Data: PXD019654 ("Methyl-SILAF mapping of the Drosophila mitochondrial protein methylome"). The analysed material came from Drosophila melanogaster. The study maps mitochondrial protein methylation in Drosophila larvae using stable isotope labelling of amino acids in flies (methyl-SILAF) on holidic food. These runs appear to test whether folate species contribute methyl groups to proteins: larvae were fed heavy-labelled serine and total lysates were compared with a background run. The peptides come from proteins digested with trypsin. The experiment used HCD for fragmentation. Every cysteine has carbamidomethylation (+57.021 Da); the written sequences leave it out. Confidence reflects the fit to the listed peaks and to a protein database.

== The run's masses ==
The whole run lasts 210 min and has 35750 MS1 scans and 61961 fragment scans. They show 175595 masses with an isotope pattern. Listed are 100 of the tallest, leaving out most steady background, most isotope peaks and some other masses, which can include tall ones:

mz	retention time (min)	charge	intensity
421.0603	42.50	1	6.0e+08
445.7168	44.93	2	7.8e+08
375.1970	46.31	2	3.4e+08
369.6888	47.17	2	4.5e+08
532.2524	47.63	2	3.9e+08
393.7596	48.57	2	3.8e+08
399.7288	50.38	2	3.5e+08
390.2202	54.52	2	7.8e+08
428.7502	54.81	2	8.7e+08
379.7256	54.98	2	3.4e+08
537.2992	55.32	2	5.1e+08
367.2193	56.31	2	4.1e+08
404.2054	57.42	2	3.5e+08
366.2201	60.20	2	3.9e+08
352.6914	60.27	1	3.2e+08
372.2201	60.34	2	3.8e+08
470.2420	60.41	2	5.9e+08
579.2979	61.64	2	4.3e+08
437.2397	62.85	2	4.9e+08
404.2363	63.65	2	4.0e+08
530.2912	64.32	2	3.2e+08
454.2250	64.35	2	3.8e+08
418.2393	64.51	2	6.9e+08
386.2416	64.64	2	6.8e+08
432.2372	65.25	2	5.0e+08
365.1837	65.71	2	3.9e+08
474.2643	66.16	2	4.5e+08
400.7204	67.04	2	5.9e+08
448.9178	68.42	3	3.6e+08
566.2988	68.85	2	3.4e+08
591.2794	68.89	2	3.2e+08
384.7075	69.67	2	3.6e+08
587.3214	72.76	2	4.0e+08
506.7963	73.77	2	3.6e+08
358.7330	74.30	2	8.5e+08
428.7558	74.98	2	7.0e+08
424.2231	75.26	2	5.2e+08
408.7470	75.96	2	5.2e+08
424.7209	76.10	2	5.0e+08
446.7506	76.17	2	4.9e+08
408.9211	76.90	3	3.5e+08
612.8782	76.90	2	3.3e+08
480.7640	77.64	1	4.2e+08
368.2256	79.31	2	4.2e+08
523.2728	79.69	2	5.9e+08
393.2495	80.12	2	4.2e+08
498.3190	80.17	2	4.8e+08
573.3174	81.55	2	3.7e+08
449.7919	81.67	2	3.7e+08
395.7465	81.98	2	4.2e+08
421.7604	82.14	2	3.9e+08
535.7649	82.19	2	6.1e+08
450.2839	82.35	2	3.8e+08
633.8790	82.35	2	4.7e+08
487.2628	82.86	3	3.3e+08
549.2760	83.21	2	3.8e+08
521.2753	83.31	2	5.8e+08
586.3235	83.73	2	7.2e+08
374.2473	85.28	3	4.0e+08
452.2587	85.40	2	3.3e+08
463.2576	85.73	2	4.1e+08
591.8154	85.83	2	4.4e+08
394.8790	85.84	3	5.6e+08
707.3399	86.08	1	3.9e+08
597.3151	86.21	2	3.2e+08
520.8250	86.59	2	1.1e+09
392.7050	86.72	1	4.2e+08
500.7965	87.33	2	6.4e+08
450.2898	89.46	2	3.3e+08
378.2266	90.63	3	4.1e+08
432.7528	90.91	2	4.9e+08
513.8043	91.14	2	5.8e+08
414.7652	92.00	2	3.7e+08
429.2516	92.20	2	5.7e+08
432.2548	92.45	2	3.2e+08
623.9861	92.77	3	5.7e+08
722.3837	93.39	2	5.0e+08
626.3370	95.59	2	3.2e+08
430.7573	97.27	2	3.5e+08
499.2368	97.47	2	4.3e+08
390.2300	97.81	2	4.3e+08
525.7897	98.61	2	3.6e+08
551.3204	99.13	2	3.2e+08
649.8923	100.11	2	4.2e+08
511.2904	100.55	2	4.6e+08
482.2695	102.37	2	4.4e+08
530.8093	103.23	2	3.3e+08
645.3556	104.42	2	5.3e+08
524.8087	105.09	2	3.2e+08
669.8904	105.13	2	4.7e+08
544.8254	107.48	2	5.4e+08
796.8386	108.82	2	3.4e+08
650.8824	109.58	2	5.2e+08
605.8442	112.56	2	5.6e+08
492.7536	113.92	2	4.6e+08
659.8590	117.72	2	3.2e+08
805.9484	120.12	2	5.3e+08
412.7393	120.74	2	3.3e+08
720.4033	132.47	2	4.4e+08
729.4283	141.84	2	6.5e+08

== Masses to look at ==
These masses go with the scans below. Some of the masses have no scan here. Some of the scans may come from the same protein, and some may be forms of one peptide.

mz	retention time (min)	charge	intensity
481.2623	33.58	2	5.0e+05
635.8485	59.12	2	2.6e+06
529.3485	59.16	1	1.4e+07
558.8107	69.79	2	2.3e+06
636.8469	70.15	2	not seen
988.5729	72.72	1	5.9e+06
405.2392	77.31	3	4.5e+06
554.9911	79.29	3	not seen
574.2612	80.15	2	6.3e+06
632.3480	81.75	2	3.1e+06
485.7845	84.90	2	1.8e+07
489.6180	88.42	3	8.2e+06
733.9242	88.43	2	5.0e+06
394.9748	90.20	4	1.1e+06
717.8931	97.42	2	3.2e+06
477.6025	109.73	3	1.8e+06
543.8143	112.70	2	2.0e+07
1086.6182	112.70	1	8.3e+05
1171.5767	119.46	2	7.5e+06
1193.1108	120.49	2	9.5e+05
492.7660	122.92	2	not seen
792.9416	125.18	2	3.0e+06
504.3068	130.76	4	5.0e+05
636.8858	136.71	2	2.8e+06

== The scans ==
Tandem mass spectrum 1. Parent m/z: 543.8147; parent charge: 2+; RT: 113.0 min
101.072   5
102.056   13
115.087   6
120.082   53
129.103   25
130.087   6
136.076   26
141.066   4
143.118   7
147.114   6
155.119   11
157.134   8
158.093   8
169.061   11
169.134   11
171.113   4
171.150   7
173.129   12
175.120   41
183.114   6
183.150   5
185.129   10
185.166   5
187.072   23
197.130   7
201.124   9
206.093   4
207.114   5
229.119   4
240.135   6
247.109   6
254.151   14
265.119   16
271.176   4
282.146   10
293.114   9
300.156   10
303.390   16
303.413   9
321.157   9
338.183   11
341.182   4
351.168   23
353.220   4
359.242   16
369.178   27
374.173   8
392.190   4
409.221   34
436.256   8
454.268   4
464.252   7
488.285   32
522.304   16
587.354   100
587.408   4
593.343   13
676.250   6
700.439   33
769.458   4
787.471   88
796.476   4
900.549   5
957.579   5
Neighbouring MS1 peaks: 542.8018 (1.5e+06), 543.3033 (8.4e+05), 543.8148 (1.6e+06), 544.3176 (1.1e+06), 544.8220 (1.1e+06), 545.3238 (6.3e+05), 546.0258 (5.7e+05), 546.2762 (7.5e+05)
Interpretation: EGISIVEALR
Estimated probability: 0.99
Close rivals: none
Assigned peaks: 175.120: y1, 359.242: y3, 488.285: y4, 587.354: y5, 700.439: y6, 787.471: y7, 900.549: y8, 957.579: y9, 187.072: b2, 300.156: b3, 158.093: y1-NH3, 271.176: y2-NH3, 769.458: y7-H2O, 169.061: b2-H2O, 282.146: b3-H2O, 369.178: b4-H2O, 102.056: a1, 143.118: int GI-CO, 157.134: int AL-CO, 171.113: int GI, 173.129: int IS-CO, 183.114: int IS-H2O, 185.129: int AL, 201.124: int IS, 229.119: int VE

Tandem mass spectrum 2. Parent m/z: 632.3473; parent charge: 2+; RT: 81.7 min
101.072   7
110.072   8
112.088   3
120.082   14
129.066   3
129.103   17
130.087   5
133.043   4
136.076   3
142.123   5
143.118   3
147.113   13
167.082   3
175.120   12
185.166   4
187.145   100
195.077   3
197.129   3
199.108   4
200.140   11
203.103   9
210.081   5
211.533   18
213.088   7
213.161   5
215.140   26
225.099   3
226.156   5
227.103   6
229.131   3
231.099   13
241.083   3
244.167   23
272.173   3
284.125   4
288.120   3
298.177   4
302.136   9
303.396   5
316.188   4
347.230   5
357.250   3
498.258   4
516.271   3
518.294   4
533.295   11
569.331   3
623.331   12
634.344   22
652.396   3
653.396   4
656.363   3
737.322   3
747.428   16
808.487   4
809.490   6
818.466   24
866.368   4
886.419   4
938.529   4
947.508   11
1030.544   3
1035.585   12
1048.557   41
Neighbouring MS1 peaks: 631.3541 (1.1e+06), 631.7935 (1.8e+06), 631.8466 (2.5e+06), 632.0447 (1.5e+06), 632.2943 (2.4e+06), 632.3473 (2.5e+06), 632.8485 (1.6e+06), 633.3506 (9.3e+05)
Interpretation: TITEAITGETVK via the M+1 peak
Estimated probability: 0.99
Close rivals: none
Assigned peaks: 147.113: y1, 347.230: y3, 533.295: y5, 634.344: y6, 747.428: y7, 818.466: y8, 947.508: y9, 1048.557: y10, 215.140: b2, 316.188: b3, 516.271: b5, 129.103: y1-H2O, 130.087: y1-NH3, 1030.544: y10-H2O, 197.129: b2-H2O, 298.177: b3-H2O, 498.258: b5-H2O, 187.145: a2, 623.331: p-NH3^2, 203.103: int TE-CO, 213.088: int TE-H2O, 231.099: int TE, 284.125: int TEA-H2O, 288.120: int TGE, 302.136: int TEA

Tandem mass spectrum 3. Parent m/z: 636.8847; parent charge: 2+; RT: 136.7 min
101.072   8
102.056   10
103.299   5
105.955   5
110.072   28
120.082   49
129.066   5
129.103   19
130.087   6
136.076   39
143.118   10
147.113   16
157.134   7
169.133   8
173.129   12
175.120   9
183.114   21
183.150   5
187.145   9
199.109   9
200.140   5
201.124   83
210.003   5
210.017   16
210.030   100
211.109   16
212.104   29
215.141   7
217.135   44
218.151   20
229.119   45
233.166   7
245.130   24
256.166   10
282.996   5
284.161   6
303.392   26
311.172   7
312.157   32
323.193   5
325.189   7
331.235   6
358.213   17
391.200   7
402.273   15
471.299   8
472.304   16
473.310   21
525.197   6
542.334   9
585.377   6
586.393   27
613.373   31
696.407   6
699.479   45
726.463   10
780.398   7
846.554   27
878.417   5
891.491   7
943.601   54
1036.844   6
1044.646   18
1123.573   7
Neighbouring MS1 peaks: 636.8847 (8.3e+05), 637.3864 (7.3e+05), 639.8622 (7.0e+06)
Interpretation: EVTPFLLAAIAK
Estimated probability: 0.99
Close rivals: none
Assigned peaks: 147.113: y1, 218.151: y2, 331.235: y3, 402.273: y4, 473.310: y5, 586.393: y6, 699.479: y7, 846.554: y8, 943.601: y9, 472.304: y9^2, 1044.646: y10, 229.119: b2, 129.103: y1-H2O, 130.087: y1-NH3, 200.140: y2-H2O, 211.109: b2-H2O, 312.157: b3-H2O, 102.056: a1, 201.124: a2, 199.109: int TP, 217.135: int PF-CO, 245.130: int PF, 256.166: int LAA, 358.213: int PFL, 471.299: int PFLL, 542.334: int PFLLA, 613.373: int PFLLAA, 120.082: imm F

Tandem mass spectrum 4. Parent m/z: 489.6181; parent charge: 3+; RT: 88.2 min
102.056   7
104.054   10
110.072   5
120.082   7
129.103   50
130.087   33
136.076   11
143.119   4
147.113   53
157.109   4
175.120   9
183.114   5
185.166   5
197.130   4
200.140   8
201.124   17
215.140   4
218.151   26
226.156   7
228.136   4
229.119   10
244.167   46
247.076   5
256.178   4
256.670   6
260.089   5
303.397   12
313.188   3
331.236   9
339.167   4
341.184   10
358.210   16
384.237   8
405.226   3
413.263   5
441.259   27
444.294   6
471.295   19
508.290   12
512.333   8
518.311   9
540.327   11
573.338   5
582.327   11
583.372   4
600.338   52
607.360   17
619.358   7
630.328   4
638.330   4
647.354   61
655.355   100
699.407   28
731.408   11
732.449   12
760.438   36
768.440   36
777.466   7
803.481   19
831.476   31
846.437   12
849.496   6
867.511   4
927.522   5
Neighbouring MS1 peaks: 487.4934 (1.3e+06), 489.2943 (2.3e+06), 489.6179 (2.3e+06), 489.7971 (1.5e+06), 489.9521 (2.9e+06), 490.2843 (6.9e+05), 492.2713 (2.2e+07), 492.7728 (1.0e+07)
Interpretation: RVQGVDLVEINPK
Estimated probability: 0.99
Close rivals: none
Assigned peaks: 147.113: y1, 244.167: y2, 358.210: y3, 471.295: y4, 600.338: y5, 699.407: y6, 927.522: y8, 256.178: b2, 384.237: b3, 441.259: b4, 540.327: b5, 655.355: b6, 768.440: b7, 867.511: b8, 129.103: y1-H2O, 130.087: y1-NH3, 226.156: y2-H2O, 341.184: y3-NH3, 582.327: y5-H2O, 647.354: y12-NH3^2, 638.330: b6-NH3, 849.496: b8-H2O, 413.263: a4, 512.333: a5, 200.140: int VQ-CO, 201.124: int DL-CO, 228.136: int VQ, 229.119: int DL, 102.056: imm E
Probably mixed in: RFTLELAK (2+), giving 218.151: y2, 331.236: y3, 405.226: b3, 518.311: b4, 760.438: b6, 831.476: b7

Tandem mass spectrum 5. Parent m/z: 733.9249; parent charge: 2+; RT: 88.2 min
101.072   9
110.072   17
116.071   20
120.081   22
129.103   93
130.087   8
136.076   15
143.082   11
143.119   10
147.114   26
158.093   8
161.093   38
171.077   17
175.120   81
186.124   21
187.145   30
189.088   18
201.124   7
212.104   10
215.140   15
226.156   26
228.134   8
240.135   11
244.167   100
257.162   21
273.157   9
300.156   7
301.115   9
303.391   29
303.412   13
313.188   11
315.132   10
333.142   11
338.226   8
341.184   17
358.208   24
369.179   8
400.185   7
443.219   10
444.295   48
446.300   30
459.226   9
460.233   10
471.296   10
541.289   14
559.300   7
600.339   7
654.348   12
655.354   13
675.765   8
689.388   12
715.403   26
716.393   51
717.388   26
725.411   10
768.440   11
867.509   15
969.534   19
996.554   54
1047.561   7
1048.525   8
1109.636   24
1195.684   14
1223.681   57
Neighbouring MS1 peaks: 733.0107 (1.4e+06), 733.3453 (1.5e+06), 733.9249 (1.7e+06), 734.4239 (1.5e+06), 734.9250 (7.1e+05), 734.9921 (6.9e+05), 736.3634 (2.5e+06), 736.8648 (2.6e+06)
The same neutral mass as scan 4, at another charge and at about the same time. Recurring here: that scan's b6, b7, b8, y1, y2, y3, y4 and y5.
Interpretation: RVQGVDLVEINPK
Estimated probability: 0.99
Close rivals: none
Assigned peaks: 147.114: y1, 244.167: y2, 358.208: y3, 471.296: y4, 600.339: y5, 655.354: b6, 768.440: b7, 867.509: b8, 996.554: b9, 1109.636: b10, 1223.681: b11, 129.103: y1-H2O, 130.087: y1-NH3, 226.156: y2-H2O, 341.184: y3-NH3, 1195.684: a11, 725.411: p-NH3^2, 400.185: int QGVD, 101.072: imm Q

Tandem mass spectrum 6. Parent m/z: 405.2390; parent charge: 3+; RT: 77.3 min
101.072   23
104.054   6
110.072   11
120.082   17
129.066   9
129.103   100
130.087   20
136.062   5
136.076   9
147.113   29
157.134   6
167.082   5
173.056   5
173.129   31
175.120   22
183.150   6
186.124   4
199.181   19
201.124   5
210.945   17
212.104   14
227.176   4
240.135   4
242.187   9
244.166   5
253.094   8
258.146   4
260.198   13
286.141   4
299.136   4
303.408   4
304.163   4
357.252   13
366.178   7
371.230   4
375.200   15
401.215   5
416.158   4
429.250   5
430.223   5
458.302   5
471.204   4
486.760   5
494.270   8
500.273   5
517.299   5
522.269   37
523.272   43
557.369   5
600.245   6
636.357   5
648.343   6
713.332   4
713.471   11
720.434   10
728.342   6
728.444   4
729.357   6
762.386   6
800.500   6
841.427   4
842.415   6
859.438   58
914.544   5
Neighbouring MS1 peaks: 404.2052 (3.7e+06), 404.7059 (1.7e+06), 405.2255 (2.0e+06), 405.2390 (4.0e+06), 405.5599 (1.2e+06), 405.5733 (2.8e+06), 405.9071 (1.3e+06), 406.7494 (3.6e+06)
Interpretation: LIKPNMQELK
Estimated probability: 0.99
Close rivals: none
Assigned peaks: 147.113: y1, 260.198: y2, 517.299: y4, 648.343: y5, 762.386: y6, 859.438: y7, 430.223: y7^2, 494.270: y8^2, 227.176: b2, 129.103: y1-H2O, 130.087: y1-NH3, 242.187: y2-H2O, 371.230: y3-H2O, 500.273: y4-NH3, 841.427: y7-H2O, 842.415: y7-NH3, 199.181: a2, 471.204: int PNMQ, 600.245: int PNMQE, 713.332: int PNMQEL, 101.072: imm Q, 104.054: imm M

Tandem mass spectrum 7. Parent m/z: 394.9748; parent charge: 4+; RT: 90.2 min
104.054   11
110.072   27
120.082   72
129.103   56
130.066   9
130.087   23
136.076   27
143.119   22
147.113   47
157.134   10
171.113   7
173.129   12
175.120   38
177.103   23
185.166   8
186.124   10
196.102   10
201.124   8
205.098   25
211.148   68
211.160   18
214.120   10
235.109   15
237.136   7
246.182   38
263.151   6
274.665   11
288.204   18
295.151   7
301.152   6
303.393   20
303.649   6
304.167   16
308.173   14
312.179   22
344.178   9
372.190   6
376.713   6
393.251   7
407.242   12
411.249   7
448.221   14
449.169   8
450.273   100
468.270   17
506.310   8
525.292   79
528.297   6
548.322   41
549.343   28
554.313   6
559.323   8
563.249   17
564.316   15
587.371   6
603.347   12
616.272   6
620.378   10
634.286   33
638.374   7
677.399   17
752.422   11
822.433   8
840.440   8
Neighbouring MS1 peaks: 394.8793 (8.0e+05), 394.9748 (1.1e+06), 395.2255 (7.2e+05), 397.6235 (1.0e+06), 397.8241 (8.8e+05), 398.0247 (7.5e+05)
Interpretation: VGIHVFATGGIGGVHR
Estimated probability: 0.99
Close rivals: none
Assigned peaks: 175.120: y1, 312.179: y2, 411.249: y3, 468.270: y4, 525.292: y5, 263.151: y5^2, 638.374: y6, 752.422: y8, 376.713: y8^2, 407.242: b4, 506.310: b5, 295.151: y2-NH3, 129.103: a2, 214.120: int GGV, 308.173: int GIH, 110.072: imm H, 120.082: imm F

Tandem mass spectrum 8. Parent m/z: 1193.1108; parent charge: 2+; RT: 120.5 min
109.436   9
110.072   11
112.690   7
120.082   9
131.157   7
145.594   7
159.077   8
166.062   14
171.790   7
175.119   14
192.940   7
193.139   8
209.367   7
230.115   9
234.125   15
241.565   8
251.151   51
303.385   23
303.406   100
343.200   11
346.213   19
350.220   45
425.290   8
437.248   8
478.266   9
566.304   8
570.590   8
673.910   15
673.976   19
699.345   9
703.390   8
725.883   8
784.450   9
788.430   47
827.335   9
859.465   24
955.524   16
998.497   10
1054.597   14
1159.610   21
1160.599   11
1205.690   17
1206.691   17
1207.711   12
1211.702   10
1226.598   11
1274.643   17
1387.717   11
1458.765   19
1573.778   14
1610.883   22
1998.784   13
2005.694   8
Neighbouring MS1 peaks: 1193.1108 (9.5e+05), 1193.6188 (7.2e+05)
Interpretation: IHVSFDIDALDSNVAPSTGTAVR
Estimated probability: 0.99
Close rivals: none
Assigned peaks: 175.119: y1, 788.430: y8, 859.465: y9, 1159.610: y12, 1274.643: y13, 1387.717: y14, 1458.765: y15, 1573.778: y16, 251.151: b2, 350.220: b3, 437.248: b4, 699.345: b6, 998.497: b9, 1226.598: b11, 566.304: b5-H2O, 230.115: int GTA, 110.072: imm H, 120.082: imm F

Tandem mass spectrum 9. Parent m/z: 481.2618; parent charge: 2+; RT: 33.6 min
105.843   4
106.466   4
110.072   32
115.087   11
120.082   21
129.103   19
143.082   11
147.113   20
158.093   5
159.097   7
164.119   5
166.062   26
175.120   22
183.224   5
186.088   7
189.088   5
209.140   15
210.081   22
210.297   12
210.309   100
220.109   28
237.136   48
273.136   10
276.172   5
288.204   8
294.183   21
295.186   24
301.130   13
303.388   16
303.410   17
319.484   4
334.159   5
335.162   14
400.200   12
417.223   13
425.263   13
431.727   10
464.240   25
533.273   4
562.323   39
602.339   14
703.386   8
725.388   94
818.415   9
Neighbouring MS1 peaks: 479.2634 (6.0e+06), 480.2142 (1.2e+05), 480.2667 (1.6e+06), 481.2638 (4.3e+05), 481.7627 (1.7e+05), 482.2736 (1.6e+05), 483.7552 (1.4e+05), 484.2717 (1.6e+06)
Interpretation: VHYHHIR
Estimated probability: 0.99
Close rivals: none
Assigned peaks: 175.120: y1, 288.204: y2, 425.263: y3, 562.323: y4, 725.388: y5, 431.727: y6^2, 237.136: b2, 400.200: b3, 158.093: y1-NH3, 209.140: a2, 110.072: imm H

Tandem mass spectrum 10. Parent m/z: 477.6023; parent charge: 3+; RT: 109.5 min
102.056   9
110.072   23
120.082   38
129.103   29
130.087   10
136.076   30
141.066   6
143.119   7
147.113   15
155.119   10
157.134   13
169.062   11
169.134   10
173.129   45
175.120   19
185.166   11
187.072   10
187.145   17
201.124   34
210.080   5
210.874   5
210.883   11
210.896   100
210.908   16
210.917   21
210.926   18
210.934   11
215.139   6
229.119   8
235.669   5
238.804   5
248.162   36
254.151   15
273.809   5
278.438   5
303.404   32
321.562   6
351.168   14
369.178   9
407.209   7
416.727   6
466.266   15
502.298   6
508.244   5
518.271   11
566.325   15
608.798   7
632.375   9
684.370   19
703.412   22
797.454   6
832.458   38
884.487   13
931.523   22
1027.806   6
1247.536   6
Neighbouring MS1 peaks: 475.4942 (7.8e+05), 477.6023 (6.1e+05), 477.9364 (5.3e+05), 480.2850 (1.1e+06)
Against scan 1, the neutral mass is about 344.17 Da heavier. The peaks in common include that scan's b2. Shifted by that mass: scan 1's y3 to 703.412 (y6 here), y4 to 832.458 (y7 here), y5 to 931.523 (y8 here).
Interpretation: EGISIVEALRDTK
Estimated probability: 0.99
Close rivals: none
Assigned peaks: 147.113: y1, 248.162: y2, 632.375: y5, 703.412: y6, 832.458: y7, 416.727: y7^2, 931.523: y8, 466.266: y8^2, 566.325: y10^2, 187.072: b2, 129.103: y1-H2O, 130.087: y1-NH3, 169.062: b2-H2O, 369.178: b4-H2O, 102.056: a1

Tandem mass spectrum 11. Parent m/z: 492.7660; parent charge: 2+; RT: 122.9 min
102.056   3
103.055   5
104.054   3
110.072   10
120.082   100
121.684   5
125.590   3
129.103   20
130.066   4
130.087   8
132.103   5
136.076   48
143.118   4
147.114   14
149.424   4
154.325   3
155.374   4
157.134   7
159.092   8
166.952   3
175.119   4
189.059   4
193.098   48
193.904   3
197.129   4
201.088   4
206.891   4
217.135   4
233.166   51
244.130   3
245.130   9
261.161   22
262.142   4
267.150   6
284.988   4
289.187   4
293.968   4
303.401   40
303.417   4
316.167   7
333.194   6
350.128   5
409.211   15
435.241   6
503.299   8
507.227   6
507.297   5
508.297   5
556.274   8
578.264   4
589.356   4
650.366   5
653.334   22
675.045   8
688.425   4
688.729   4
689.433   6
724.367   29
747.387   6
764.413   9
Interpretation: FLAPFFDK
Estimated probability: 0.99
Close rivals: none
Assigned peaks: 147.114: y1, 262.142: y2, 409.211: y3, 556.274: y4, 653.334: y5, 724.367: y6, 261.161: b2, 129.103: y1-H2O, 130.087: y1-NH3, 244.130: y2-H2O, 233.166: a2, 217.135: int PF-CO, 245.130: int PF, 316.167: int APF, 507.227: int PFFD, 120.082: imm F

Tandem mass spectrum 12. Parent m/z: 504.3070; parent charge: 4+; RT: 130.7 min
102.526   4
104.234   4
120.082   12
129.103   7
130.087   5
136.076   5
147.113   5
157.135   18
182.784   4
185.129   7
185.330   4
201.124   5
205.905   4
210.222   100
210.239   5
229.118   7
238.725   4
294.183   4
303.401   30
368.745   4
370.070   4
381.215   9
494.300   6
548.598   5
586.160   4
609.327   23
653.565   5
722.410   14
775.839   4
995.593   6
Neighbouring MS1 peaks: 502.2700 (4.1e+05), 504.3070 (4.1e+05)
Interpretation: AIDKKPLVVGASILDLSFK
Estimated probability: 0.90
Close rivals: none
Assigned peaks: 147.113: y1, 294.183: y2, 381.215: y3, 494.300: y4, 609.327: y5, 722.410: y6, 185.129: b2, 129.103: y1-H2O, 130.087: y1-NH3, 157.135: a2, 120.082: imm F

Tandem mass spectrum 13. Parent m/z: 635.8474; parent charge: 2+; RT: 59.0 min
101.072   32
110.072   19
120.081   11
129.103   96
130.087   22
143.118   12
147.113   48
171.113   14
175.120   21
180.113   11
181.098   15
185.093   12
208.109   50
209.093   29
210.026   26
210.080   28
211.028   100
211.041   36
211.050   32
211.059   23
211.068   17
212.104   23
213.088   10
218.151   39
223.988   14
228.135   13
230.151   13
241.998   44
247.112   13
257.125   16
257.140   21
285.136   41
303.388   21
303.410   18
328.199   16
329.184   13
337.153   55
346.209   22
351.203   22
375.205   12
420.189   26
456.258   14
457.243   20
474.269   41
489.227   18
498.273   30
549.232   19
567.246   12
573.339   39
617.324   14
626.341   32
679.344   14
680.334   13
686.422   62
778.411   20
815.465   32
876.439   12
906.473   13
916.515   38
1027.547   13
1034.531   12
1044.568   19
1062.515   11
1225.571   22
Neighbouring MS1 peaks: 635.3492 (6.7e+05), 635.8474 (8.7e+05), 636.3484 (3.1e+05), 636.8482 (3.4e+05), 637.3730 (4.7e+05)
Interpretation: QPQTELVQQAK via the M+1 peak
Estimated probability: 0.99
Close rivals: none
Assigned peaks: 147.113: y1, 218.151: y2, 346.209: y3, 474.269: y4, 573.339: y5, 686.422: y6, 815.465: y7, 916.515: y8, 1044.568: y9, 129.103: y1-H2O, 130.087: y1-NH3, 328.199: y3-H2O, 329.184: y3-NH3, 456.258: y4-H2O, 457.243: y4-NH3, 1027.547: y9-NH3, 208.109: b2-H2O, 209.093: b2-NH3, 337.153: b3-NH3, 567.246: b5-NH3, 679.344: b6-H2O, 680.334: b6-NH3, 778.411: b7-H2O, 906.473: b8-H2O, 1034.531: b9-H2O, 101.072: a1, 626.341: p-H2O^2, 228.135: int VQ, 257.125: int QQ

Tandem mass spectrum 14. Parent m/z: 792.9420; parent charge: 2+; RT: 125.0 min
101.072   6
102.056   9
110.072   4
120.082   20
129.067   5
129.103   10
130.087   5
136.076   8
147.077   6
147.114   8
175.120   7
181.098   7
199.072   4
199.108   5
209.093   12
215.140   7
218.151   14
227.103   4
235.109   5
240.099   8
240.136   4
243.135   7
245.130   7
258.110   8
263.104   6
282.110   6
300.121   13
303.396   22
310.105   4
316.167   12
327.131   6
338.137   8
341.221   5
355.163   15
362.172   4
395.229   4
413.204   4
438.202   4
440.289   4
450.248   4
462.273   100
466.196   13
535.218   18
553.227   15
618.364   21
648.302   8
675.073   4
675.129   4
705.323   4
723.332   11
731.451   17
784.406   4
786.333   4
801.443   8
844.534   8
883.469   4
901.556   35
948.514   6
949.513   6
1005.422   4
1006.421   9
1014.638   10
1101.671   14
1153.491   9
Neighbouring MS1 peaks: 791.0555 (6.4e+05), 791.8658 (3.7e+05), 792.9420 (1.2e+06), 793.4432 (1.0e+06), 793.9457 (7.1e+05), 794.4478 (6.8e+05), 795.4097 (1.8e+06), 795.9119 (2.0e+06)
Interpretation: EPEQSLGIIGVPFAK
Estimated probability: 0.99
Close rivals: none
Assigned peaks: 147.114: y1, 218.151: y2, 462.273: y4, 618.364: y6, 731.451: y7, 844.534: y8, 901.556: y9, 1014.638: y10, 1101.671: y11, 227.103: b2, 129.103: y1-H2O, 130.087: y1-NH3, 209.093: b2-H2O, 338.137: b3-H2O, 466.196: b4-H2O, 553.227: b5-H2O, 723.332: b7-H2O, 949.513: b9-H2O, 102.056: a1, 199.108: a2, 240.099: int EQ-H2O, 245.130: int PF, 258.110: int EQ, 316.167: int PFA, 341.221: int GIIG, 355.163: int PEQ, 101.072: imm Q, 120.082: imm F

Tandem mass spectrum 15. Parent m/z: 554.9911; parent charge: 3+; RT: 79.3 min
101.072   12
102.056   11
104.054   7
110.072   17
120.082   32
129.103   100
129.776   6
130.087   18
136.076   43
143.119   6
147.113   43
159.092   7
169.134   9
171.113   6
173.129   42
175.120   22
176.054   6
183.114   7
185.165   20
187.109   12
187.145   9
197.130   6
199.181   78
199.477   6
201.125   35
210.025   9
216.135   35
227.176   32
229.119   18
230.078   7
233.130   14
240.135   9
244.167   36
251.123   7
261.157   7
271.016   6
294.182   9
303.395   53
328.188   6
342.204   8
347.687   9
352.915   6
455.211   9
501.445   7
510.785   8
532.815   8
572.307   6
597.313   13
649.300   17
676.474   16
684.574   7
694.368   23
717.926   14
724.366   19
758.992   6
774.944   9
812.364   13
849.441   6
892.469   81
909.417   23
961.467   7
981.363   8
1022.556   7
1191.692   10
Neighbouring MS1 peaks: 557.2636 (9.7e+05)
Interpretation: LLLDVSKPTPPHSTR via the M+2 peak
Estimated probability: 0.80
Close rivals: VEGTVIPRPAATINPK (confidence 0.10)
Assigned peaks, taking the likeliest candidate: 175.120: y1, 597.313: y5, 694.368: y6, 347.687: y6^2, 892.469: y8, 510.785: y9^2, 227.176: b2, 199.181: a2, 328.188: int LDV, 342.204: int LLD, 110.072: imm H

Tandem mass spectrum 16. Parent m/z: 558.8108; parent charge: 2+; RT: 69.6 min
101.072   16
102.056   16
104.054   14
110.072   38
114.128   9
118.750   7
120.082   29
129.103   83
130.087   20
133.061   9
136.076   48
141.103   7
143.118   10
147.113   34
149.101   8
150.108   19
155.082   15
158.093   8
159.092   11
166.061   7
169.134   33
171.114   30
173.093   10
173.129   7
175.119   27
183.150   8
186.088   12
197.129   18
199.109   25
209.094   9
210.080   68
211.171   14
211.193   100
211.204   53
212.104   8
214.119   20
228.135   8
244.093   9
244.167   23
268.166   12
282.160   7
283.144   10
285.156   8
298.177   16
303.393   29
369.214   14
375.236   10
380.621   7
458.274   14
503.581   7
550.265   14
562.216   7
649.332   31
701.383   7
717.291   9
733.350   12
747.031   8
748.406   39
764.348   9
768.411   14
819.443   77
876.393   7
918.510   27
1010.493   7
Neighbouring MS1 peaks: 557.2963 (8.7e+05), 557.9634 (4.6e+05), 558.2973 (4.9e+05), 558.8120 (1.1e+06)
Interpretation: TPVAVVCSGVK
Estimated probability: 0.99
Close rivals: none
Assigned peaks: 147.113: y1, 550.265: y5, 649.332: y6, 748.406: y7, 819.443: y8, 918.510: y9, 199.109: b2, 298.177: b3, 369.214: b4, 129.103: y1-H2O, 130.087: y1-NH3, 171.114: a2, 268.166: int PVA

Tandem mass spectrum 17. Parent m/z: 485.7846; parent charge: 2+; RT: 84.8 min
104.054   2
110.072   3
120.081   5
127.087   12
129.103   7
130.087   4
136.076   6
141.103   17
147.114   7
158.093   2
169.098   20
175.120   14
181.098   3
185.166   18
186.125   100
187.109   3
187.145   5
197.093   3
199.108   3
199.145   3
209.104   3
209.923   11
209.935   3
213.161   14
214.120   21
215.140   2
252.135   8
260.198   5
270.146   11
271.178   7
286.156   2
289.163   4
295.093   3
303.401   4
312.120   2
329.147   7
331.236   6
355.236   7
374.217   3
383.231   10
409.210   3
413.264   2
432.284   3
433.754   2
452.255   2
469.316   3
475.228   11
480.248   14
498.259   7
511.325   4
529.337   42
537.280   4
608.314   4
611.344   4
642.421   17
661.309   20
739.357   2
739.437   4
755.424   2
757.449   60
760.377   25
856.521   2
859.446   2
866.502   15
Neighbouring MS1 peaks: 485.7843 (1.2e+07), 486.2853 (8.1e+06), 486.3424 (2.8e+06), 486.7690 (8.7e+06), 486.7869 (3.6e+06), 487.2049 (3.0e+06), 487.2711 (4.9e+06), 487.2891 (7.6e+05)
Interpretation: NVSLAEPIK
Estimated probability: 0.50
Close rivals: none
Assigned peaks: 147.114: y1, 260.198: y2, 757.449: y7, 856.521: y8, 214.120: b2, 129.103: y1-H2O, 130.087: y1-NH3, 739.437: y7-H2O, 197.093: b2-NH3, 186.125: a2
Probably mixed in: LVVWGENR (2+), giving 175.120: y1, 213.161: b2, 289.163: y2, 475.228: y4, 661.309: y5, 760.377: y6, 859.446: y7

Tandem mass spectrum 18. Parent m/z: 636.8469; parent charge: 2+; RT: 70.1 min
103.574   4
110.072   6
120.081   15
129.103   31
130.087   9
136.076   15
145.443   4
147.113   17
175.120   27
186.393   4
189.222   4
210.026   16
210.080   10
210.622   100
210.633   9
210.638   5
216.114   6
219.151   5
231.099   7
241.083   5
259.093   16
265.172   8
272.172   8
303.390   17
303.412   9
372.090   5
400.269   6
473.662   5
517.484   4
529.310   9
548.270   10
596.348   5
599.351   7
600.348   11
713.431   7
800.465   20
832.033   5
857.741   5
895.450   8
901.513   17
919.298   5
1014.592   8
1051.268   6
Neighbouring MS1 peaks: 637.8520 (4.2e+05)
Interpretation: EELTSLAEKPR
Estimated probability: 0.99
Close rivals: none
Assigned peaks: 175.120: y1, 272.172: y2, 400.269: y3, 529.310: y4, 600.348: y5, 713.431: y6, 800.465: y7, 901.513: y8, 1014.592: y9, 259.093: b2, 241.083: b2-H2O, 231.099: a2

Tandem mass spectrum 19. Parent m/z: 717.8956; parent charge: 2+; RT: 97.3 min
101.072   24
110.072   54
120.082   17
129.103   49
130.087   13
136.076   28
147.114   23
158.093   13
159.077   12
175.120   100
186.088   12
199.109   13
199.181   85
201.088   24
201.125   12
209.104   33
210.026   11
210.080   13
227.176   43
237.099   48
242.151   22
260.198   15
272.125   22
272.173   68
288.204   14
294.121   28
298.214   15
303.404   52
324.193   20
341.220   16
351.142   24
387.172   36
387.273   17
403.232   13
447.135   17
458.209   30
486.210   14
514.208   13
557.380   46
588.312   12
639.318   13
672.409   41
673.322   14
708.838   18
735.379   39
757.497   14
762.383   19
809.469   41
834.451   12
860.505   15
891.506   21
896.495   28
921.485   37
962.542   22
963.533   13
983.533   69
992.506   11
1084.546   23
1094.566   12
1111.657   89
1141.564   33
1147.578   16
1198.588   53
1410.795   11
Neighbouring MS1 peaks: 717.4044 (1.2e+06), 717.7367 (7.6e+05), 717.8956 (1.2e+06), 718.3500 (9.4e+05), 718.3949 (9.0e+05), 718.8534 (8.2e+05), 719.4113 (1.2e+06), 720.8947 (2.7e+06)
Interpretation: (pyro)-QVLQSSHDGLVIR
Estimated probability: 0.99
Close rivals: none
Assigned peaks: 175.120: y1, 288.204: y2, 387.273: y3, 557.380: y5, 672.409: y6, 809.469: y7, 896.495: y8, 983.533: y9, 324.193: b3, 1147.578: b11, 158.093: y1-NH3, 1094.566: y10-NH3, 341.220: int VLQ, 101.072: imm Q, 110.072: imm H
Probably mixed in: IIAEAANGPTTPAADKILIDR (3+), giving 227.176: b2, 298.214: b3, 403.232: y3, 757.497: y6, 1111.657: y10, 1410.795: y13

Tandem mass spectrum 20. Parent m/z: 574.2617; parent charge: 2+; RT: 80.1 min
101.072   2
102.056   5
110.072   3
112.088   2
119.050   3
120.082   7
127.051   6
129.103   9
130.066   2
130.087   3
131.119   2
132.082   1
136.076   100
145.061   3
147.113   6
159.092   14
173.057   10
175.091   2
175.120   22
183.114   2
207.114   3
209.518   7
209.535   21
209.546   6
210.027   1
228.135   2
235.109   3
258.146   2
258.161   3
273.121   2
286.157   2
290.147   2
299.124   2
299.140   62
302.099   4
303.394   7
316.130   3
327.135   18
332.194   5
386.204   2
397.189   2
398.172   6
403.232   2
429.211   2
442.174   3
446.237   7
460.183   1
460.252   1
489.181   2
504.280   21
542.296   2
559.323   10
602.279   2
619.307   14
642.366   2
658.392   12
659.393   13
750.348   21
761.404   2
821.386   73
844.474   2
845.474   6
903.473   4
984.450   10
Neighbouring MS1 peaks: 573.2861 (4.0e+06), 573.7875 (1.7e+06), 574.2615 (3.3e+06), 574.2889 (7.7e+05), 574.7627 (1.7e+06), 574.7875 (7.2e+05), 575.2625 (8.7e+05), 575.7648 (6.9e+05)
Interpretation: YYAMDTIDR
Estimated probability: 0.99
Close rivals: none
Assigned peaks: 175.120: y1, 290.147: y2, 403.232: y3, 504.280: y4, 619.307: y5, 750.348: y6, 821.386: y7, 984.450: y8, 327.135: b2, 398.172: b3, 273.121: y2-NH3, 386.204: y3-NH3, 602.279: y5-NH3, 299.140: a2, 207.114: int YA-CO, 235.109: int YA, 112.088: imm R-NH3, 136.076: imm Y
Probably mixed in: GDEWVINGQK (2+), giving 147.113: y1, 173.057: b2, 302.099: b3, 332.194: y3, 446.237: y4, 559.323: y5, 658.392: y6, 844.474: y7

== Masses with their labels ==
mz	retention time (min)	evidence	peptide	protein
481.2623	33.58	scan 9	VHYHHIR	Arg
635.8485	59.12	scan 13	QPQTELVQQAK via the M+1 peak	Carbohydrate kinase PfkB domain-containing protein (Q9VPR3)
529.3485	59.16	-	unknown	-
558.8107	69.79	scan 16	TPVAVVCSGVK	Carbohydrate kinase PfkB domain-containing protein (Q9VPR3)
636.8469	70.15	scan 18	EELTSLAEKPR	Carbohydrate kinase PfkB domain-containing protein (Q9VPR3)
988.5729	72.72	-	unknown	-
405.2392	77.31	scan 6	LIKPNMQELK	Carbohydrate kinase PfkB domain-containing protein (Q9VPR3)
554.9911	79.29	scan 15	LLLDVSKPTPPHSTR via the M+2 peak (uncertain)	Carbohydrate kinase PfkB domain-containing protein (Q9VPR3), if the peptide is right
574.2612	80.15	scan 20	YYAMDTIDR	Arg
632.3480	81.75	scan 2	TITEAITGETVK via the M+1 peak	Carbohydrate kinase PfkB domain-containing protein (Q9VPR3)
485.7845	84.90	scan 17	NVSLAEPIK (only a guess)	Bent, isoform F (D1YSG0), if the peptide is right
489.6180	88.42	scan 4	RVQGVDLVEINPK	Arg
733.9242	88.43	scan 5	RVQGVDLVEINPK	Arg
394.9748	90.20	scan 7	VGIHVFATGGIGGVHR	Carbohydrate kinase PfkB domain-containing protein (Q9VPR3)
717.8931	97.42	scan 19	(pyro)-QVLQSSHDGLVIR	Arg
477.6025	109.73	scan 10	EGISIVEALRDTK	Arg
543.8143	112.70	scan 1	EGISIVEALR	Arg
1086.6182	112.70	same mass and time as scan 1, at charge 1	EGISIVEALR	Arg
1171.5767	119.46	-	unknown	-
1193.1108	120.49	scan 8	IHVSFDIDALDSNVAPSTGTAVR	Arg
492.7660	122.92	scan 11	FLAPFFDK	Bent, isoform F (D1YSG0)
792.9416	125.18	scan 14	EPEQSLGIIGVPFAK	Arg
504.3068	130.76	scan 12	AIDKKPLVVGASILDLSFK	Carbohydrate kinase PfkB domain-containing protein (Q9VPR3)
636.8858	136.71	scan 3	EVTPFLLAAIAK	Carbohydrate kinase PfkB domain-containing protein (Q9VPR3)

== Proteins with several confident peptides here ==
- Scans 1, 4, 5, 8, 9, 10, 14, 19 and 20: 8 peptides of Arginase (Arg, O76895). These scans cover residues 27-41, 62-74, 93-99, 228-236, 256-278 and 285-310 of its 351 residues.
- Scans 2, 3, 6, 7, 12, 13, 16 and 18: 8 peptides of Carbohydrate kinase PfkB domain-containing protein (Dmel\CG2794, Q9VPR3). These scans cover residues 96-106, 141-156, 174-184, 288-299, 341-359, 530-551 and 558-568 of its 700 residues. Scan 15 may belong here too.